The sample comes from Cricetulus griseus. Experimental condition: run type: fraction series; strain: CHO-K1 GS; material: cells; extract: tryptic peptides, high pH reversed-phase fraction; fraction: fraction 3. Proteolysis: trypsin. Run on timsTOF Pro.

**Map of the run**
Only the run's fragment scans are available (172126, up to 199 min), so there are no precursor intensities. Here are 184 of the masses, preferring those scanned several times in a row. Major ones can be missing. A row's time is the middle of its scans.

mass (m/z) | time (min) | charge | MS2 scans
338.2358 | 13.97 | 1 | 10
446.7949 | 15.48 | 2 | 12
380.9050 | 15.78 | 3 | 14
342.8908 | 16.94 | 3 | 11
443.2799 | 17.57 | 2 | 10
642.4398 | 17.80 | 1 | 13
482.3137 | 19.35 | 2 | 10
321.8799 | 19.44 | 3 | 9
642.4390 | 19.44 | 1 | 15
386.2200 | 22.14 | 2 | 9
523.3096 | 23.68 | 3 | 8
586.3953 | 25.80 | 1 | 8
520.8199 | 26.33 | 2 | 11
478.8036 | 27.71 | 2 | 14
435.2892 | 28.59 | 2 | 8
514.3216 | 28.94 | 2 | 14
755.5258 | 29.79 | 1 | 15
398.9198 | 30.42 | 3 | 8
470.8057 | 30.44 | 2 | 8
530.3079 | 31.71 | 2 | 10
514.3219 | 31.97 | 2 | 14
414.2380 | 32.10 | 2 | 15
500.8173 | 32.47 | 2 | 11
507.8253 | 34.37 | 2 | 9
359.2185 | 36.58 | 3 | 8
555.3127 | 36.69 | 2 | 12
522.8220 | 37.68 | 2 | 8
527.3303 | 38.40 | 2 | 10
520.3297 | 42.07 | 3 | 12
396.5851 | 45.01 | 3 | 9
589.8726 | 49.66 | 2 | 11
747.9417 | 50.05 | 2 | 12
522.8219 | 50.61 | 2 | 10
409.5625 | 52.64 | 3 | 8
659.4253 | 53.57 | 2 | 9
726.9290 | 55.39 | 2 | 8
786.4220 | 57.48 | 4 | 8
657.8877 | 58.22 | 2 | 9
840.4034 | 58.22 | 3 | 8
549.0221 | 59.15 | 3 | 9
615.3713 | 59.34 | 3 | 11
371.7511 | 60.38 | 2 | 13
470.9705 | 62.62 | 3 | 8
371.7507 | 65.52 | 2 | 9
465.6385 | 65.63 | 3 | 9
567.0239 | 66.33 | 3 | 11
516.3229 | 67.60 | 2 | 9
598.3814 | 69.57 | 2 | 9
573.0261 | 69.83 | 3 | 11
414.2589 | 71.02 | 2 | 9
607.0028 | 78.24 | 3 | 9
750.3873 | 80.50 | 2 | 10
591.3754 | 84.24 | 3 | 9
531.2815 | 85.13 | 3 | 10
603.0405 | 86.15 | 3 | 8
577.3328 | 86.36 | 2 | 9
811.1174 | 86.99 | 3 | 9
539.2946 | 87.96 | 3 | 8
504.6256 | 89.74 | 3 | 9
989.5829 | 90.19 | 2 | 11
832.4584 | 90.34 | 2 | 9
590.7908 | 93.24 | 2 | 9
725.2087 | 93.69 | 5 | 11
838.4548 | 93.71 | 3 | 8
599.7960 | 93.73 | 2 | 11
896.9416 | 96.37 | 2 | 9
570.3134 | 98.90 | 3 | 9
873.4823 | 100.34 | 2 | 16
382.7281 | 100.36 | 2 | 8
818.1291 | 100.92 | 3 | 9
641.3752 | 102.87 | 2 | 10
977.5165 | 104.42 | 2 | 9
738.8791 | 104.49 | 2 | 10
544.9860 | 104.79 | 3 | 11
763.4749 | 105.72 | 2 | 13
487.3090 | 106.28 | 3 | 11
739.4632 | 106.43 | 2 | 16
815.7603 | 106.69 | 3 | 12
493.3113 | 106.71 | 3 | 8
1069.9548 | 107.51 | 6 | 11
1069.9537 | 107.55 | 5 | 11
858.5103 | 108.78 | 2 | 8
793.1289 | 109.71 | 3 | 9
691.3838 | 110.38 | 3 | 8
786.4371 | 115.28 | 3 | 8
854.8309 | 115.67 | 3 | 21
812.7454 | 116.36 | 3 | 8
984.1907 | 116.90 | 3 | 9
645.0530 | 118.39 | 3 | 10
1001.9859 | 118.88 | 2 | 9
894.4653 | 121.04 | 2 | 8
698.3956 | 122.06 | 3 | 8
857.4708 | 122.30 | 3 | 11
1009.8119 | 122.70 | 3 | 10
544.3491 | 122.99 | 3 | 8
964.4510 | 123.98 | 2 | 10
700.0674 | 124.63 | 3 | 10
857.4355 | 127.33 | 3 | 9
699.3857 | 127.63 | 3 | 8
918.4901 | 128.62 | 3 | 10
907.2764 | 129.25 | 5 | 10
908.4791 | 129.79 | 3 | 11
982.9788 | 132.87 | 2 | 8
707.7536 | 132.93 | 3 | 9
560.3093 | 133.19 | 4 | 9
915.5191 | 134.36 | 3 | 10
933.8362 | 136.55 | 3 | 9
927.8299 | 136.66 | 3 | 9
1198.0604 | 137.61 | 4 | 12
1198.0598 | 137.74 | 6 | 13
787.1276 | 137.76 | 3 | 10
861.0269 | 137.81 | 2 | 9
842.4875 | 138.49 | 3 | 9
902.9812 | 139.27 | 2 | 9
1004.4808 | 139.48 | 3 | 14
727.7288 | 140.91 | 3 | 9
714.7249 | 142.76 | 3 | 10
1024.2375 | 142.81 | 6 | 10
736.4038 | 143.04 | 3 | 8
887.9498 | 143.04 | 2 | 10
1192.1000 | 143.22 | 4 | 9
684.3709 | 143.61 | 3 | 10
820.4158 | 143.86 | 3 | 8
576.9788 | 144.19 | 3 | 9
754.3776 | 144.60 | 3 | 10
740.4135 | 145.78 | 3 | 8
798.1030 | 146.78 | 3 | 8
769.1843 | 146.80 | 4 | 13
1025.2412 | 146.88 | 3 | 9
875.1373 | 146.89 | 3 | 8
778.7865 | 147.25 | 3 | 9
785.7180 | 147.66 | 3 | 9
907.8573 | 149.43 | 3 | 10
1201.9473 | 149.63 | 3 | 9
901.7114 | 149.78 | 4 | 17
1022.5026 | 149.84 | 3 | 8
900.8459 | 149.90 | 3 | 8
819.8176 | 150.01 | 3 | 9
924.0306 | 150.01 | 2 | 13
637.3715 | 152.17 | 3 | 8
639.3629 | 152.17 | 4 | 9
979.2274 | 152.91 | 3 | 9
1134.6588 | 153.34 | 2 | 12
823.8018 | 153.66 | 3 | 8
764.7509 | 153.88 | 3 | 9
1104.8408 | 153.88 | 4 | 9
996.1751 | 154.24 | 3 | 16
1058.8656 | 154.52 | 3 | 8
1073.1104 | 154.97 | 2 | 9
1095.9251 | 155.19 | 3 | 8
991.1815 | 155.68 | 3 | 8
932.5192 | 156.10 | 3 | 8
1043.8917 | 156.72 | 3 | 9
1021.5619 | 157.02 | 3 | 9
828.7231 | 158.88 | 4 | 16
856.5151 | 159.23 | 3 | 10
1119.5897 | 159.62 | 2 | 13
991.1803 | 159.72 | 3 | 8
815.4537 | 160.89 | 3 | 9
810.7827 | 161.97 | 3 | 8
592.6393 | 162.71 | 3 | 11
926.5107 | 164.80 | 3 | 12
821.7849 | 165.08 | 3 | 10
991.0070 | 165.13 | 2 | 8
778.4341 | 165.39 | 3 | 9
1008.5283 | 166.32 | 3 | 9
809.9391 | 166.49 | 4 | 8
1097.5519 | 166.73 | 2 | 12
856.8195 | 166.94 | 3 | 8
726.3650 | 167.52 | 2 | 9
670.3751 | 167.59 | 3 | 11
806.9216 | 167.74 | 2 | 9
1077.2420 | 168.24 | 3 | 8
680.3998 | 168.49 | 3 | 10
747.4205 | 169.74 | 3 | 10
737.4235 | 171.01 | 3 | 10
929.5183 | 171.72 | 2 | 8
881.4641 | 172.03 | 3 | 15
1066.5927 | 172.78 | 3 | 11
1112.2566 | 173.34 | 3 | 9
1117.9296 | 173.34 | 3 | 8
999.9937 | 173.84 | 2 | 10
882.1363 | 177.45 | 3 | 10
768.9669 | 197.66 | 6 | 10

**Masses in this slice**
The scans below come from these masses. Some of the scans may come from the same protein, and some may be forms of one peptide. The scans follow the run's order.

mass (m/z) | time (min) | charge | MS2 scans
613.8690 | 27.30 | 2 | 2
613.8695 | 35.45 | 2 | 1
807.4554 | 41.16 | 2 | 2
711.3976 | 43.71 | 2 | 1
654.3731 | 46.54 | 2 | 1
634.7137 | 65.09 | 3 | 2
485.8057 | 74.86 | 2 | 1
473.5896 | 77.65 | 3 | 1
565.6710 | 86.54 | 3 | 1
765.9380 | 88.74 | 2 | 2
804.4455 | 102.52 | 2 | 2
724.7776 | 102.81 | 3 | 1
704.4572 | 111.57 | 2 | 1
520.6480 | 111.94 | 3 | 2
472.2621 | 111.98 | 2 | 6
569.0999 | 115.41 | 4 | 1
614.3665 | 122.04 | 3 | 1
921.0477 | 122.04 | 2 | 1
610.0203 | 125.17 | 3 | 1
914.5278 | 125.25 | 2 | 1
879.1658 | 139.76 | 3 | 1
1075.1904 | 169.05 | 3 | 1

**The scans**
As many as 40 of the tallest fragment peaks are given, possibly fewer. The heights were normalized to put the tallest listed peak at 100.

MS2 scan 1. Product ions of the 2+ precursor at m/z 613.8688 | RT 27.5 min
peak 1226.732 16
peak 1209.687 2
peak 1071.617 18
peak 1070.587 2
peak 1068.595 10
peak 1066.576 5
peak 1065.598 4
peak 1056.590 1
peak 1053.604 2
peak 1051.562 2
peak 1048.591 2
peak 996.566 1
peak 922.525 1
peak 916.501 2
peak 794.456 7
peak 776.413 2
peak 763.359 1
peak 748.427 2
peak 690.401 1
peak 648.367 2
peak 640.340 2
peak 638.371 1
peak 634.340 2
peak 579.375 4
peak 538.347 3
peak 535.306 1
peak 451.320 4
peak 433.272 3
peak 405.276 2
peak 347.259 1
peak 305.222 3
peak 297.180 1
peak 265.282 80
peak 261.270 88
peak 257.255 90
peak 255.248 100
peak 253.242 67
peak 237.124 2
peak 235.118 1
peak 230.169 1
Peak assignments: a1 = 405.276, b1 = 433.272, y1 = 451.320, y2 = 538.347, b6 = 776.413, y6 = 794.456
Plausible peptides:
1. [TMTpro]-QAGAGSK[TMTpro] - 90%

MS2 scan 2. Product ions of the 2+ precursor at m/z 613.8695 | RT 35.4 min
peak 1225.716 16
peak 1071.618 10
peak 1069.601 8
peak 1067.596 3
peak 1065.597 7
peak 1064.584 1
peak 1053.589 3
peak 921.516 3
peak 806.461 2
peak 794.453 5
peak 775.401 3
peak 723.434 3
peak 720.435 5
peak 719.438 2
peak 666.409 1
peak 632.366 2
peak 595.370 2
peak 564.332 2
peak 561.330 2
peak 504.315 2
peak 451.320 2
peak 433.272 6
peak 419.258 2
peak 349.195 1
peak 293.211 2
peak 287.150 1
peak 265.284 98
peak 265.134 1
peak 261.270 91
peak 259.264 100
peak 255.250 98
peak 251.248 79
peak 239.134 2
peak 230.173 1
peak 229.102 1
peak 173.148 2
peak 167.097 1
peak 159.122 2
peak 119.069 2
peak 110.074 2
Peak assignments: b1 = 433.272, y1 = 451.320, b2 = 504.315, b3 = 561.330, y3 = 595.370, b4 = 632.366, y4 = 666.409, y5 = 723.434
Plausible peptides:
1. [TMTpro]-QAGAGSK[TMTpro] - 90%

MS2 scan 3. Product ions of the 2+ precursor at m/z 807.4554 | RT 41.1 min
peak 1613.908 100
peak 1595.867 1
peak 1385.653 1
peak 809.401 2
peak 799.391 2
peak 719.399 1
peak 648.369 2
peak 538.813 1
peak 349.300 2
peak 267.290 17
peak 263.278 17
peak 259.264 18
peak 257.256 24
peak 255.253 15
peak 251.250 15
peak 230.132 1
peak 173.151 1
Peak assignments: y8-H2O 2+ = 538.813, b4 = 648.369, b5 = 719.399, parent = 1613.908
Plausible peptides:
1. [TMTpro]-SGAQAGAQTSK[TMTpro] - 60%

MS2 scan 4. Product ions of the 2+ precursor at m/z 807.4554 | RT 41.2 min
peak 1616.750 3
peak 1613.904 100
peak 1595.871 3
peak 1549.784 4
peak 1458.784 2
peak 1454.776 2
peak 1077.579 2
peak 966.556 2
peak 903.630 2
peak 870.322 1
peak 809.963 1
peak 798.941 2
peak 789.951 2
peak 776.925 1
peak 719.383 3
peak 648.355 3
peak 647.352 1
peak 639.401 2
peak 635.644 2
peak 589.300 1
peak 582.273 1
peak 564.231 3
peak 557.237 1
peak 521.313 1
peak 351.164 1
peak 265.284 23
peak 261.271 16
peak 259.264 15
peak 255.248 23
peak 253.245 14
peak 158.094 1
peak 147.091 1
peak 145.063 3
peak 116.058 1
Peak assignments: y3 = 639.401, b4 = 648.355, parent-NH3 2+ = 798.941, y7 = 966.556, y8-NH3 = 1077.579, parent = 1613.904
Plausible peptides:
1. [TMTpro]-SGAQAGAQTSK[TMTpro] - 60%

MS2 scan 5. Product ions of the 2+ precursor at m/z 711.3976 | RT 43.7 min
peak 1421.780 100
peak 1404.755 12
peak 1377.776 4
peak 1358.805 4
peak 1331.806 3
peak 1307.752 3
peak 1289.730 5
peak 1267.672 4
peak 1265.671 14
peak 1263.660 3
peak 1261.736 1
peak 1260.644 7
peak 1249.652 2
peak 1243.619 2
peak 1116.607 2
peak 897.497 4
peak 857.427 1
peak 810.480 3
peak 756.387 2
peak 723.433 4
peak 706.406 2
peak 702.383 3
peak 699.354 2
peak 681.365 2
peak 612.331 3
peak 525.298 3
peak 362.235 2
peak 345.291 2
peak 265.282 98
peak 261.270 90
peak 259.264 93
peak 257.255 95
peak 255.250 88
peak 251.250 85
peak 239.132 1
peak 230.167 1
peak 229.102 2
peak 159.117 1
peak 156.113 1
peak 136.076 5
Peak assignments: immonium Y = 136.076, b1 = 362.235, b2 = 525.298, b3 = 612.331, b4 = 699.354, parent-H2O 2+ = 702.383, y4-NH3 = 706.406, y4 = 723.433, b5 = 756.387, b6 = 857.427, y6 = 897.497, a7 = 1261.736, b7 = 1289.730, parent = 1421.780
Plausible peptides:
1. [TMTpro]-GYSSGTK[TMTpro]N - 90%

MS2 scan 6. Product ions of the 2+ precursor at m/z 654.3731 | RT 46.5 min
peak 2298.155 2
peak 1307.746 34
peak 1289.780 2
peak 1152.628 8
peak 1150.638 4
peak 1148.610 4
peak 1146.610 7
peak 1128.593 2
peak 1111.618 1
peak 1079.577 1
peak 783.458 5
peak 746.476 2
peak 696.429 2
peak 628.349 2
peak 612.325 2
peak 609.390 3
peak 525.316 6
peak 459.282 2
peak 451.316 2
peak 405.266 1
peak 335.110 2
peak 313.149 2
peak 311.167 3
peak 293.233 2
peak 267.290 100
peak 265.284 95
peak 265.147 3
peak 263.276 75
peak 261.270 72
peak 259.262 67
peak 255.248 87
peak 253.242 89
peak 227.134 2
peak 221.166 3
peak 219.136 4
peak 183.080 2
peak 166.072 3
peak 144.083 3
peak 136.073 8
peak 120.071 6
Compared with scan 5, the neutral mass is about 114.05 Da lighter. Shared peaks include that scan's b3. Shifted by that mass: scan 5's y4 to 609.390 (y3 here), y6 to 783.458 (y5 here).
Peak assignments: immonium Y = 136.073, y1 = 451.316, y3 = 609.390, b3 = 612.325, y4 = 696.429, y5 = 783.458, parent = 1307.746
Plausible peptides:
1. [TMTpro]-GYSSGTK[TMTpro] - 90%

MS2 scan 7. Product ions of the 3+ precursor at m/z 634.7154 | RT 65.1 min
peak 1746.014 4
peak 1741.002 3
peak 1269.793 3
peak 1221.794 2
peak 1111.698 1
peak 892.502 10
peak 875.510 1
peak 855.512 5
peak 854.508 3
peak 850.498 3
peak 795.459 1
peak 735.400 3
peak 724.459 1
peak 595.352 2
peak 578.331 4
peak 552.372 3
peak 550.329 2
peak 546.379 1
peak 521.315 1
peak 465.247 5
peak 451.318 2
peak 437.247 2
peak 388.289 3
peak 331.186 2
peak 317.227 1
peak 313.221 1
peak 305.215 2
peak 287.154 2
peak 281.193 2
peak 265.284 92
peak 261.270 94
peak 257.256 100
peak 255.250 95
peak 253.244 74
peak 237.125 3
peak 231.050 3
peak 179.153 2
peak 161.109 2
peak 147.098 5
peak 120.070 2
Peak assignments: cleaved tag = 305.215, a1 = 437.247, y1 = 451.318, b1 = 465.247, a2 = 550.329, y2 = 552.372, b2 = 578.331, y4 = 795.459, y5 = 892.502
Plausible peptides:
1. [TMTpro]-C[Carbamidomethyl]IK[TMTpro]PNETK[TMTpro] - 90%

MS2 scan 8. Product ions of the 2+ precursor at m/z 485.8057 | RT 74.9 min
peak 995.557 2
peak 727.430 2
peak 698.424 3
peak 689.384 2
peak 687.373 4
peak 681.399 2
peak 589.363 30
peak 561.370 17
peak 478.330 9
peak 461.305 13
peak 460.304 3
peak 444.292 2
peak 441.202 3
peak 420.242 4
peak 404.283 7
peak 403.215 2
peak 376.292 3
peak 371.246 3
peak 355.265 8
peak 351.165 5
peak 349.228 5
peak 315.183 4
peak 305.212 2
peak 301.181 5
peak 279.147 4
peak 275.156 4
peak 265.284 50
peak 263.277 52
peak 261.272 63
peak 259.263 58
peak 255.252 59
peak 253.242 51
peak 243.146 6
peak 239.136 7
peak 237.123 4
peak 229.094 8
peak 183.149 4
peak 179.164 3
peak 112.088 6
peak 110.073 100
Peak assignments: nothing assigned
Plausible peptides: no confident match

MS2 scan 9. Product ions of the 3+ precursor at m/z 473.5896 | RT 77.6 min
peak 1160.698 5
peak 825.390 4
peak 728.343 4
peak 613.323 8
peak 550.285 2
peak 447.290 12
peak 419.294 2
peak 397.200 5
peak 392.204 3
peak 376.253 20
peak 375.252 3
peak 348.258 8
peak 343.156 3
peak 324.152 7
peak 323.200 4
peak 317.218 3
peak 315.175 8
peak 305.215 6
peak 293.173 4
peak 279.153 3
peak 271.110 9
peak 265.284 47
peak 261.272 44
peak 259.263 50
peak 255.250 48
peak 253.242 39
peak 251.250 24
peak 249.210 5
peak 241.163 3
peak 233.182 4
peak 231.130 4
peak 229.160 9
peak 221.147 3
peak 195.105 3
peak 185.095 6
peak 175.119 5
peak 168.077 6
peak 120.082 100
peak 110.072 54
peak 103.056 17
Peak assignments: immonium H = 110.072, immonium F = 120.082, y1 = 175.119, cleaved tag = 305.215, a1 = 348.258, b1 = 376.253, y3-NH3 = 392.204, a2 = 419.294, b2 = 447.290, y5 = 613.323, y6 = 728.343, y7 = 825.390
Plausible peptides:
1. [TMTpro]-AAFPDGFHPR - 99%

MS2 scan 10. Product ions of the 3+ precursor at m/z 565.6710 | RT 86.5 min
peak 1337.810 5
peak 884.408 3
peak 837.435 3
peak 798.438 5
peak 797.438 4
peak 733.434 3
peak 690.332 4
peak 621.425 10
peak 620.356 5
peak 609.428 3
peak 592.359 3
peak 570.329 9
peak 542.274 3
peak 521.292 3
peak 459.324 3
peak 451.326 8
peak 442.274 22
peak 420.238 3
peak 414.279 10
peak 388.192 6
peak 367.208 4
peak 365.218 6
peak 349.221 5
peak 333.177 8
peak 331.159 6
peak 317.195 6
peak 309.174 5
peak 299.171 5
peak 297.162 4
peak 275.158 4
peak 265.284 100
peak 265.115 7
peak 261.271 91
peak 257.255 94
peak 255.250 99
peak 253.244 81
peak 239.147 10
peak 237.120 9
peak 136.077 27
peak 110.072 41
Peak assignments: immonium H = 110.072, immonium Y = 136.077, a1 = 414.279, b1 = 442.274, y1 = 451.326, b2 = 570.329, y3 = 621.425, b4 = 798.438
Plausible peptides:
1. [TMTpro]-HQVEYLGLK[TMTpro] - 40%

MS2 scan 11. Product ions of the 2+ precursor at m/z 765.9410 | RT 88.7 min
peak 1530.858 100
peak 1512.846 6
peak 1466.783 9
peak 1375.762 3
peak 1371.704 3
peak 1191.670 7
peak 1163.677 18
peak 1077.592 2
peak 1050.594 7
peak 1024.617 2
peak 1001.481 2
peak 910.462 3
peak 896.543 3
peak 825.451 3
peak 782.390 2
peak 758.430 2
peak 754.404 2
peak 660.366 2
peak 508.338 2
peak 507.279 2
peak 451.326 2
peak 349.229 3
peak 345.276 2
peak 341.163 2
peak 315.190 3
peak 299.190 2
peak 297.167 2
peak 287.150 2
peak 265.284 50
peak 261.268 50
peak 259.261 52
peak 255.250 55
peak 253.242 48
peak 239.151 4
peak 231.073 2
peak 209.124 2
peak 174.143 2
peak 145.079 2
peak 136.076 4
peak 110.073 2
Peak assignments: y1 = 451.326, b2 = 507.279, y2 = 508.338, a4 = 754.404, b4 = 782.390, y5 = 896.543, b5 = 910.462, y6 = 1024.617
Plausible peptides:
1. [TMTpro]-SDQFQLGK[TMTpro] - 80%

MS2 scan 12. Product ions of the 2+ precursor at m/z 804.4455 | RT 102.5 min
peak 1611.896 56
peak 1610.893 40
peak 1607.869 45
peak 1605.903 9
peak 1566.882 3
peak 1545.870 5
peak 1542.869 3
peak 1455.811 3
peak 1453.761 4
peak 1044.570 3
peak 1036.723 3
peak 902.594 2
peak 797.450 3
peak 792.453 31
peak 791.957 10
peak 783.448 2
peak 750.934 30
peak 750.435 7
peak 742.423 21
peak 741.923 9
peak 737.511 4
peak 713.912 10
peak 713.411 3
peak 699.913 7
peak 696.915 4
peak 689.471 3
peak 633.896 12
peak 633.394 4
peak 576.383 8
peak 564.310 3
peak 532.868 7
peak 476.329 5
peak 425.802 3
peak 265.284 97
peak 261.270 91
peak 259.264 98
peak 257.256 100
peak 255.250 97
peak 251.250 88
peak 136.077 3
Peak assignments: immonium Y = 136.077, b2 = 564.310, y6 = 1044.570, parent = 1607.869
Plausible peptides:
1. [TMTpro]-QMPYFGEK[TMTpro] - 60%

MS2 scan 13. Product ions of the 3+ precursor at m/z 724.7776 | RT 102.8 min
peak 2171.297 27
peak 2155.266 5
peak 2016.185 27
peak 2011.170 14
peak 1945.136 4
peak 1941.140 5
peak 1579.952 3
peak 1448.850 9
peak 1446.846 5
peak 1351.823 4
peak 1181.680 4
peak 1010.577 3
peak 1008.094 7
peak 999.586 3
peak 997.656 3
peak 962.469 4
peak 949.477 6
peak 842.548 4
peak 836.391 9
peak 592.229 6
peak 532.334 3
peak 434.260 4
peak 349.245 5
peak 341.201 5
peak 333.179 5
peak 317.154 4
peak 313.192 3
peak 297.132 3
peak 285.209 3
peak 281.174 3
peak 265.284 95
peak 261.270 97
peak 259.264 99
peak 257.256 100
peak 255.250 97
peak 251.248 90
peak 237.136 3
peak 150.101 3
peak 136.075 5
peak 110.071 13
Peak assignments: b1 = 434.260, b5 = 836.391, b6 = 949.477, y3 = 997.656
Plausible peptides:
1. [TMTpro]-EEASDLLLNK[TMTpro]K[TMTpro] - 90%

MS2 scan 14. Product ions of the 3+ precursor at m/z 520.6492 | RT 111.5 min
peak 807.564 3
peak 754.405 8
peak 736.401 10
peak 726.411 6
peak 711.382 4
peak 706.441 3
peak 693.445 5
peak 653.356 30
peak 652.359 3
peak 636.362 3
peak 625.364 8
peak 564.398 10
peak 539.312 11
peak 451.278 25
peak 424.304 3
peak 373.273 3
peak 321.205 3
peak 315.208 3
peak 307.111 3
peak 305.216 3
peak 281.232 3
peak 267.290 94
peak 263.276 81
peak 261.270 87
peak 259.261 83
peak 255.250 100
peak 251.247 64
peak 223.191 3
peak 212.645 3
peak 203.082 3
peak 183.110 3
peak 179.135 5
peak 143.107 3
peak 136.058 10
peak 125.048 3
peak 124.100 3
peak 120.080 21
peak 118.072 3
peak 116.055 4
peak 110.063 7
Peak assignments: immonium F = 120.080, cleaved tag = 305.216, b2 = 539.312, y2 = 564.398, a3 = 625.364, b3 = 653.356, y3 = 693.445, a4 = 726.411, b4-H2O = 736.401, b4 = 754.405
Plausible peptides:
1. [TMTpro]-FSNTLELK[TMTpro] - 90%

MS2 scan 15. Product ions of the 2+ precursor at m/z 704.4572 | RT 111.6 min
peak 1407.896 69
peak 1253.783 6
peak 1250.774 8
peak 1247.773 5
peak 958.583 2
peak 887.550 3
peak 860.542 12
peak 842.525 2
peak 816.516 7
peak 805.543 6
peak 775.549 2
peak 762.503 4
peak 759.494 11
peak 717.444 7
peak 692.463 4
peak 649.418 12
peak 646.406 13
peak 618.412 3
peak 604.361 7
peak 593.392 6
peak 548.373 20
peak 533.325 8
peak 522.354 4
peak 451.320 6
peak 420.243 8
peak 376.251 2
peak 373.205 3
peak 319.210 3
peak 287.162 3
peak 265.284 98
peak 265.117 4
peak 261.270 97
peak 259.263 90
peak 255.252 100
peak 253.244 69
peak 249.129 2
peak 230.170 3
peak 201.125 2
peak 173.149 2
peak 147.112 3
Peak assignments: b1 = 420.243, y1 = 451.320, b2 = 533.325, y2 = 548.373, a3 = 618.412, b3 = 646.406, y3 = 649.418, b4 = 759.494, y4 = 762.503, b5-H2O = 842.525, b5 = 860.542
Plausible peptides:
1. [TMTpro]-DLLLTPK[TMTpro] - 80%
2. [TMTpro]-DLILTPK[TMTpro] - 10%
Looks chimeric with: [TMTpro]-ALDLVAAK[TMTpro]/2 at m/z 704.95, with y2 = 522.354, y3 = 593.392, b3 = 604.361, y4 = 692.463, b4 = 717.444, y5 = 805.543, b5 = 816.516, b6 = 887.550, b7 = 958.583

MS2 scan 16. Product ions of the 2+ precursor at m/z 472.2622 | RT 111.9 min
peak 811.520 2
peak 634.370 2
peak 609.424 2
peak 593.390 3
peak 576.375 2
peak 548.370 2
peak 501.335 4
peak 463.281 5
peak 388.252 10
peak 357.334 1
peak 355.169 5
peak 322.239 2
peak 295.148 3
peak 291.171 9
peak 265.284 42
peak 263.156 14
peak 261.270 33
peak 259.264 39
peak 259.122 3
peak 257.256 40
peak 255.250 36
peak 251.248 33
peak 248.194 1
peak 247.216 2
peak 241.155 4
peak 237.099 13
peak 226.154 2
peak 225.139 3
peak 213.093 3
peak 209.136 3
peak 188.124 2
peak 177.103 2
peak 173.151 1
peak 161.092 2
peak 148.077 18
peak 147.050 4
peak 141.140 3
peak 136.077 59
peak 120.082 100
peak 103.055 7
Peak assignments: nothing assigned
Plausible peptides: no peptide assigned

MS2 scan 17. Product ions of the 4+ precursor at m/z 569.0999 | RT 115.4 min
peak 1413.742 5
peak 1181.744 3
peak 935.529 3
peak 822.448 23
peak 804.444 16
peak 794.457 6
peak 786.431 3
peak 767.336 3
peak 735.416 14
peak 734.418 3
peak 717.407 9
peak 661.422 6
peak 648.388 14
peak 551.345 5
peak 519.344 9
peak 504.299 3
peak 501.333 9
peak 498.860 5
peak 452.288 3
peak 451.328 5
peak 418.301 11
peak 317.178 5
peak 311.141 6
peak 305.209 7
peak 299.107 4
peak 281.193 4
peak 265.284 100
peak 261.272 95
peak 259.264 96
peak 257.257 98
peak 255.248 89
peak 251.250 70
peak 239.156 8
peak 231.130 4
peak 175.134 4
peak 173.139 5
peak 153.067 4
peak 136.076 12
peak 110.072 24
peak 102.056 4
Peak assignments: immonium E = 102.056, b1 = 418.301, y1 = 451.328, y3 2+ = 498.860, b2-H2O = 501.333, b2 = 519.344, b3 = 648.388, y6-NH3 2+ = 661.422, b4-H2O = 717.407, b4 = 735.416, a5 = 794.457, b5-H2O = 804.444, b5 = 822.448, b6 = 935.529
Plausible peptides:
1. [TMTpro]-ITESSIVENLK[TMTpro]K[TMTpro] - 99%

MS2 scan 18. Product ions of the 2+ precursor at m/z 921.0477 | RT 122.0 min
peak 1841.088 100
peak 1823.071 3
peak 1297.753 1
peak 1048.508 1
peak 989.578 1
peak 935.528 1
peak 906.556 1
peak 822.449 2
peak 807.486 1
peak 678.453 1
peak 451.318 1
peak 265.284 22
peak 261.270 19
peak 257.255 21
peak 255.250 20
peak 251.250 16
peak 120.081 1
Compared with scan 17, the neutral mass is about 432.29 Da lighter. The peaks in common include scan 17's b5, b6 and y1.
Peak assignments: y1 = 451.318, y4 = 807.486, b5 = 822.449, y5 = 906.556, b6 = 935.528, parent = 1841.088
Plausible peptides:
1. [TMTpro]-ITESSIVENLK[TMTpro] - 90%

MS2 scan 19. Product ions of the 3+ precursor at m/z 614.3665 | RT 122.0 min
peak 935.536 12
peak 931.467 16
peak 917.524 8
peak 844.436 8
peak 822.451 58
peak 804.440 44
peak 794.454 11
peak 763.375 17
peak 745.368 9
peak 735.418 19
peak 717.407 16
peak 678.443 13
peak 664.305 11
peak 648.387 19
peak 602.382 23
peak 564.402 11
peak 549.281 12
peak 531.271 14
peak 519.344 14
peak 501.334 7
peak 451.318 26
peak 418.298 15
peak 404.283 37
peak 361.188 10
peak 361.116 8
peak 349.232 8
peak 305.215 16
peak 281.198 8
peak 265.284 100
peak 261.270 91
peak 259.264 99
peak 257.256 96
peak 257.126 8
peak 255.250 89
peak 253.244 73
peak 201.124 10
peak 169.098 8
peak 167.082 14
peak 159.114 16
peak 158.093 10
The same neutral mass as scan 18, in a different charge state and at about the same time. Shared peaks include scan 18's b5, b6 and y1.
Peak assignments: cleaved tag = 305.215, b1 = 418.298, y1 = 451.318, b2-H2O = 501.334, b2 = 519.344, y2 = 564.402, b3 = 648.387, y3 = 678.443, b4-H2O = 717.407, b4 = 735.418, a5 = 794.454, b5-H2O = 804.440, b5 = 822.451, b6-H2O = 917.524, b6 = 935.536
Plausible peptides:
1. [TMTpro]-ITESSIVENLK[TMTpro] - 99%

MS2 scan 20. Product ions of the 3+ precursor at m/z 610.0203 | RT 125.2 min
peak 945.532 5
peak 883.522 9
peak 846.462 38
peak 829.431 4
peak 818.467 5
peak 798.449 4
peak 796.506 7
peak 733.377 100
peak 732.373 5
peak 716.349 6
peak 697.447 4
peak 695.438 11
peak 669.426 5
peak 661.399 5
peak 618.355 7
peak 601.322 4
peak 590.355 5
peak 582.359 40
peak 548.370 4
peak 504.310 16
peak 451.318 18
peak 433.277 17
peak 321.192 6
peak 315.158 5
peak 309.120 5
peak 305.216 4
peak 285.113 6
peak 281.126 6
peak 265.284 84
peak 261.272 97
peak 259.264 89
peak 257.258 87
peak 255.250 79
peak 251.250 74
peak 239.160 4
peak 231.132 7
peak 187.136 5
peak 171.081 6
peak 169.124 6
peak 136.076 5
Peak assignments: cleaved tag = 305.216, b1 = 433.277, y1 = 451.318, b2 = 504.310, y2 = 582.359, a3 = 590.355, b3-NH3 = 601.322, b3 = 618.355, y3 = 695.438, b4-NH3 = 716.349, b4 = 733.377, a5 = 818.467, b5-NH3 = 829.431, b5 = 846.462, y5 = 883.522, b6 = 945.532
Plausible peptides:
1. [TMTpro]-QANDLVSTLMK[TMTpro] - 99%

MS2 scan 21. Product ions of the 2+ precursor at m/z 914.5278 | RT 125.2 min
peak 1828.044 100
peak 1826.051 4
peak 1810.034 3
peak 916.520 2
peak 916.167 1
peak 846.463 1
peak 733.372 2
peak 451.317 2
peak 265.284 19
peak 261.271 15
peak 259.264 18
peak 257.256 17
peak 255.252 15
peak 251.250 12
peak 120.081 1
Same neutral mass as scan 20, in a different charge state and at about the same time. The peaks in common include that scan's b4, b5 and y1.
Peak assignments: y1 = 451.317, b4 = 733.372, b5 = 846.463, parent = 1828.044
Plausible peptides:
1. [TMTpro]-QANDLVSTLMK[TMTpro] - 90%

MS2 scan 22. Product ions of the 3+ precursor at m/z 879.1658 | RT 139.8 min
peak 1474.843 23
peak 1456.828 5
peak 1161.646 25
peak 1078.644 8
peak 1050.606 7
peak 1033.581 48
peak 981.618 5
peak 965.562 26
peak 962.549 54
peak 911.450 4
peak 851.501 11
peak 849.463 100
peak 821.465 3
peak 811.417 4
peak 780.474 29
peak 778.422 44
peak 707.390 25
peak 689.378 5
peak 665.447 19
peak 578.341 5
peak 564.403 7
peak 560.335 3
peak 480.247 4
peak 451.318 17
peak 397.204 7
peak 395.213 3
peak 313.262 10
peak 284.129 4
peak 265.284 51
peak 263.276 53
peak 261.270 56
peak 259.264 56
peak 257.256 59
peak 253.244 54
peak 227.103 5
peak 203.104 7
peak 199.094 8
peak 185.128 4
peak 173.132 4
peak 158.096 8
Peak assignments: internal AL = 185.128, internal PE = 227.103, y1 = 451.318, b3-H2O = 560.335, y2 = 564.403, b3 = 578.341, y3 = 665.447, b4-H2O = 689.378, b4 = 707.390, b5 = 778.422, y4 = 780.474, a6 = 821.465, b6 = 849.463, y5 = 851.501, b7 = 962.549, y6 = 965.562, b8 = 1033.581, y7 = 1078.644, b9 = 1161.646, y11-H2O = 1456.828, y11 = 1474.843
Plausible peptides:
1. [TMTpro]-SVSEAALAQPEGLLNADTLK[TMTpro] - 99%

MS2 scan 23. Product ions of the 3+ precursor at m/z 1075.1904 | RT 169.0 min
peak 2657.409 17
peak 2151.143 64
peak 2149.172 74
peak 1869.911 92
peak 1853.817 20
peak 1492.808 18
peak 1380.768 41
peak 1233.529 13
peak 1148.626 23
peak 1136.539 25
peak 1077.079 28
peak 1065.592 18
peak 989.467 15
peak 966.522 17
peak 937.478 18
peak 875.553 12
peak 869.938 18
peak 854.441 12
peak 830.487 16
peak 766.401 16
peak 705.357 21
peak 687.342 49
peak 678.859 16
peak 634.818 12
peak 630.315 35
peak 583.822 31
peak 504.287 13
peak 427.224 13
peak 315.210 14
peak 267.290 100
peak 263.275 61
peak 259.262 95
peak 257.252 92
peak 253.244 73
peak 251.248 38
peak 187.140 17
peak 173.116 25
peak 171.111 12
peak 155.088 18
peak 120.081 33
Peak assignments: immonium F = 120.081, y6 = 630.315, y7 = 687.342, b4 = 766.401, b6 = 966.522, y10 = 989.467, b7 = 1065.592, y11 = 1136.539, b8-H2O = 1148.626, b10 = 1380.768, b11-NH3 = 1492.808, b14 = 1869.911
Plausible peptides:
1. [TMTpro]-TMTQSLVTLTEDNMAFFSSQGPGETAR - 90%

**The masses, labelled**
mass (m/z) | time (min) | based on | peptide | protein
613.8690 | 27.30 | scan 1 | [TMTpro]-QAGAGSK[TMTpro] | Lipe
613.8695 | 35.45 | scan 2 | [TMTpro]-QAGAGSK[TMTpro] | Lipe
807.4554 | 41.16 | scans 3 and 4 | [TMTpro]-SGAQAGAQTSK[TMTpro] (uncertain) | Lipe, if the peptide is right
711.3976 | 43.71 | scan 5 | [TMTpro]-GYSSGTK[TMTpro]N | Myo1e
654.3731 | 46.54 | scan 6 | [TMTpro]-GYSSGTK[TMTpro] | Myo1e
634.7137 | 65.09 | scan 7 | [TMTpro]-C[Carbamidomethyl]IK[TMTpro]PNETK[TMTpro] | Myo1e
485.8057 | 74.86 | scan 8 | unknown | -
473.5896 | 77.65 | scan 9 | [TMTpro]-AAFPDGFHPR | Lipe
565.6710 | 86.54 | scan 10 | [TMTpro]-HQVEYLGLK[TMTpro] (only a guess) | Myo1e, if the peptide is right
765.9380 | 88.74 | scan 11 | [TMTpro]-SDQFQLGK[TMTpro] (uncertain) | Myo1e, if the peptide is right
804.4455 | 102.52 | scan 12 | [TMTpro]-QMPYFGEK[TMTpro] (uncertain) | Myo1e, if the peptide is right
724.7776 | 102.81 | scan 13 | [TMTpro]-EEASDLLLNK[TMTpro]K[TMTpro] | Myo1e
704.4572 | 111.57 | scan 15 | [TMTpro]-DLLLTPK[TMTpro] (I or L uncertain) | Myo1e
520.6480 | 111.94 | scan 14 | [TMTpro]-FSNTLELK[TMTpro] | Myo1e
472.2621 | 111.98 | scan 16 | unknown | -
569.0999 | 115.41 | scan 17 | [TMTpro]-ITESSIVENLK[TMTpro]K[TMTpro] | Myo1e
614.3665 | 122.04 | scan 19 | [TMTpro]-ITESSIVENLK[TMTpro] | Myo1e
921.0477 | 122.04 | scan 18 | [TMTpro]-ITESSIVENLK[TMTpro] | Myo1e
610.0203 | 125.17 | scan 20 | [TMTpro]-QANDLVSTLMK[TMTpro] | Myo1e
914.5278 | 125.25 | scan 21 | [TMTpro]-QANDLVSTLMK[TMTpro] | Myo1e
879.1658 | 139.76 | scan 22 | [TMTpro]-SVSEAALAQPEGLLNADTLK[TMTpro] | Lipe
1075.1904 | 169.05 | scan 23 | [TMTpro]-TMTQSLVTLTEDNMAFFSSQGPGETAR | Lipe

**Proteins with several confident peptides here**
- Scans 1, 2, 9, 22 and 23: 4 peptides of Hormone-sensitive lipase (Lipe, A0A9J7GJL1). These scans cover residues 18-24, 49-75, 601-620 and 688-697 of its 808 residues. Scans 3 and 4 may belong here too.
- Scans 5, 6, 7, 13, 14, 15, 17, 18, 19, 20 and 21: 9 peptides of Unconventional myosin-Ie isoform X2 (Myo1e, A0A9J7GXG6). These scans cover residues 38-49, 576-586, 594-601, 728-738, 791-797, 881-888 and 948-955 of its 1115 residues. Scans 10, 11 and 12 may belong here too.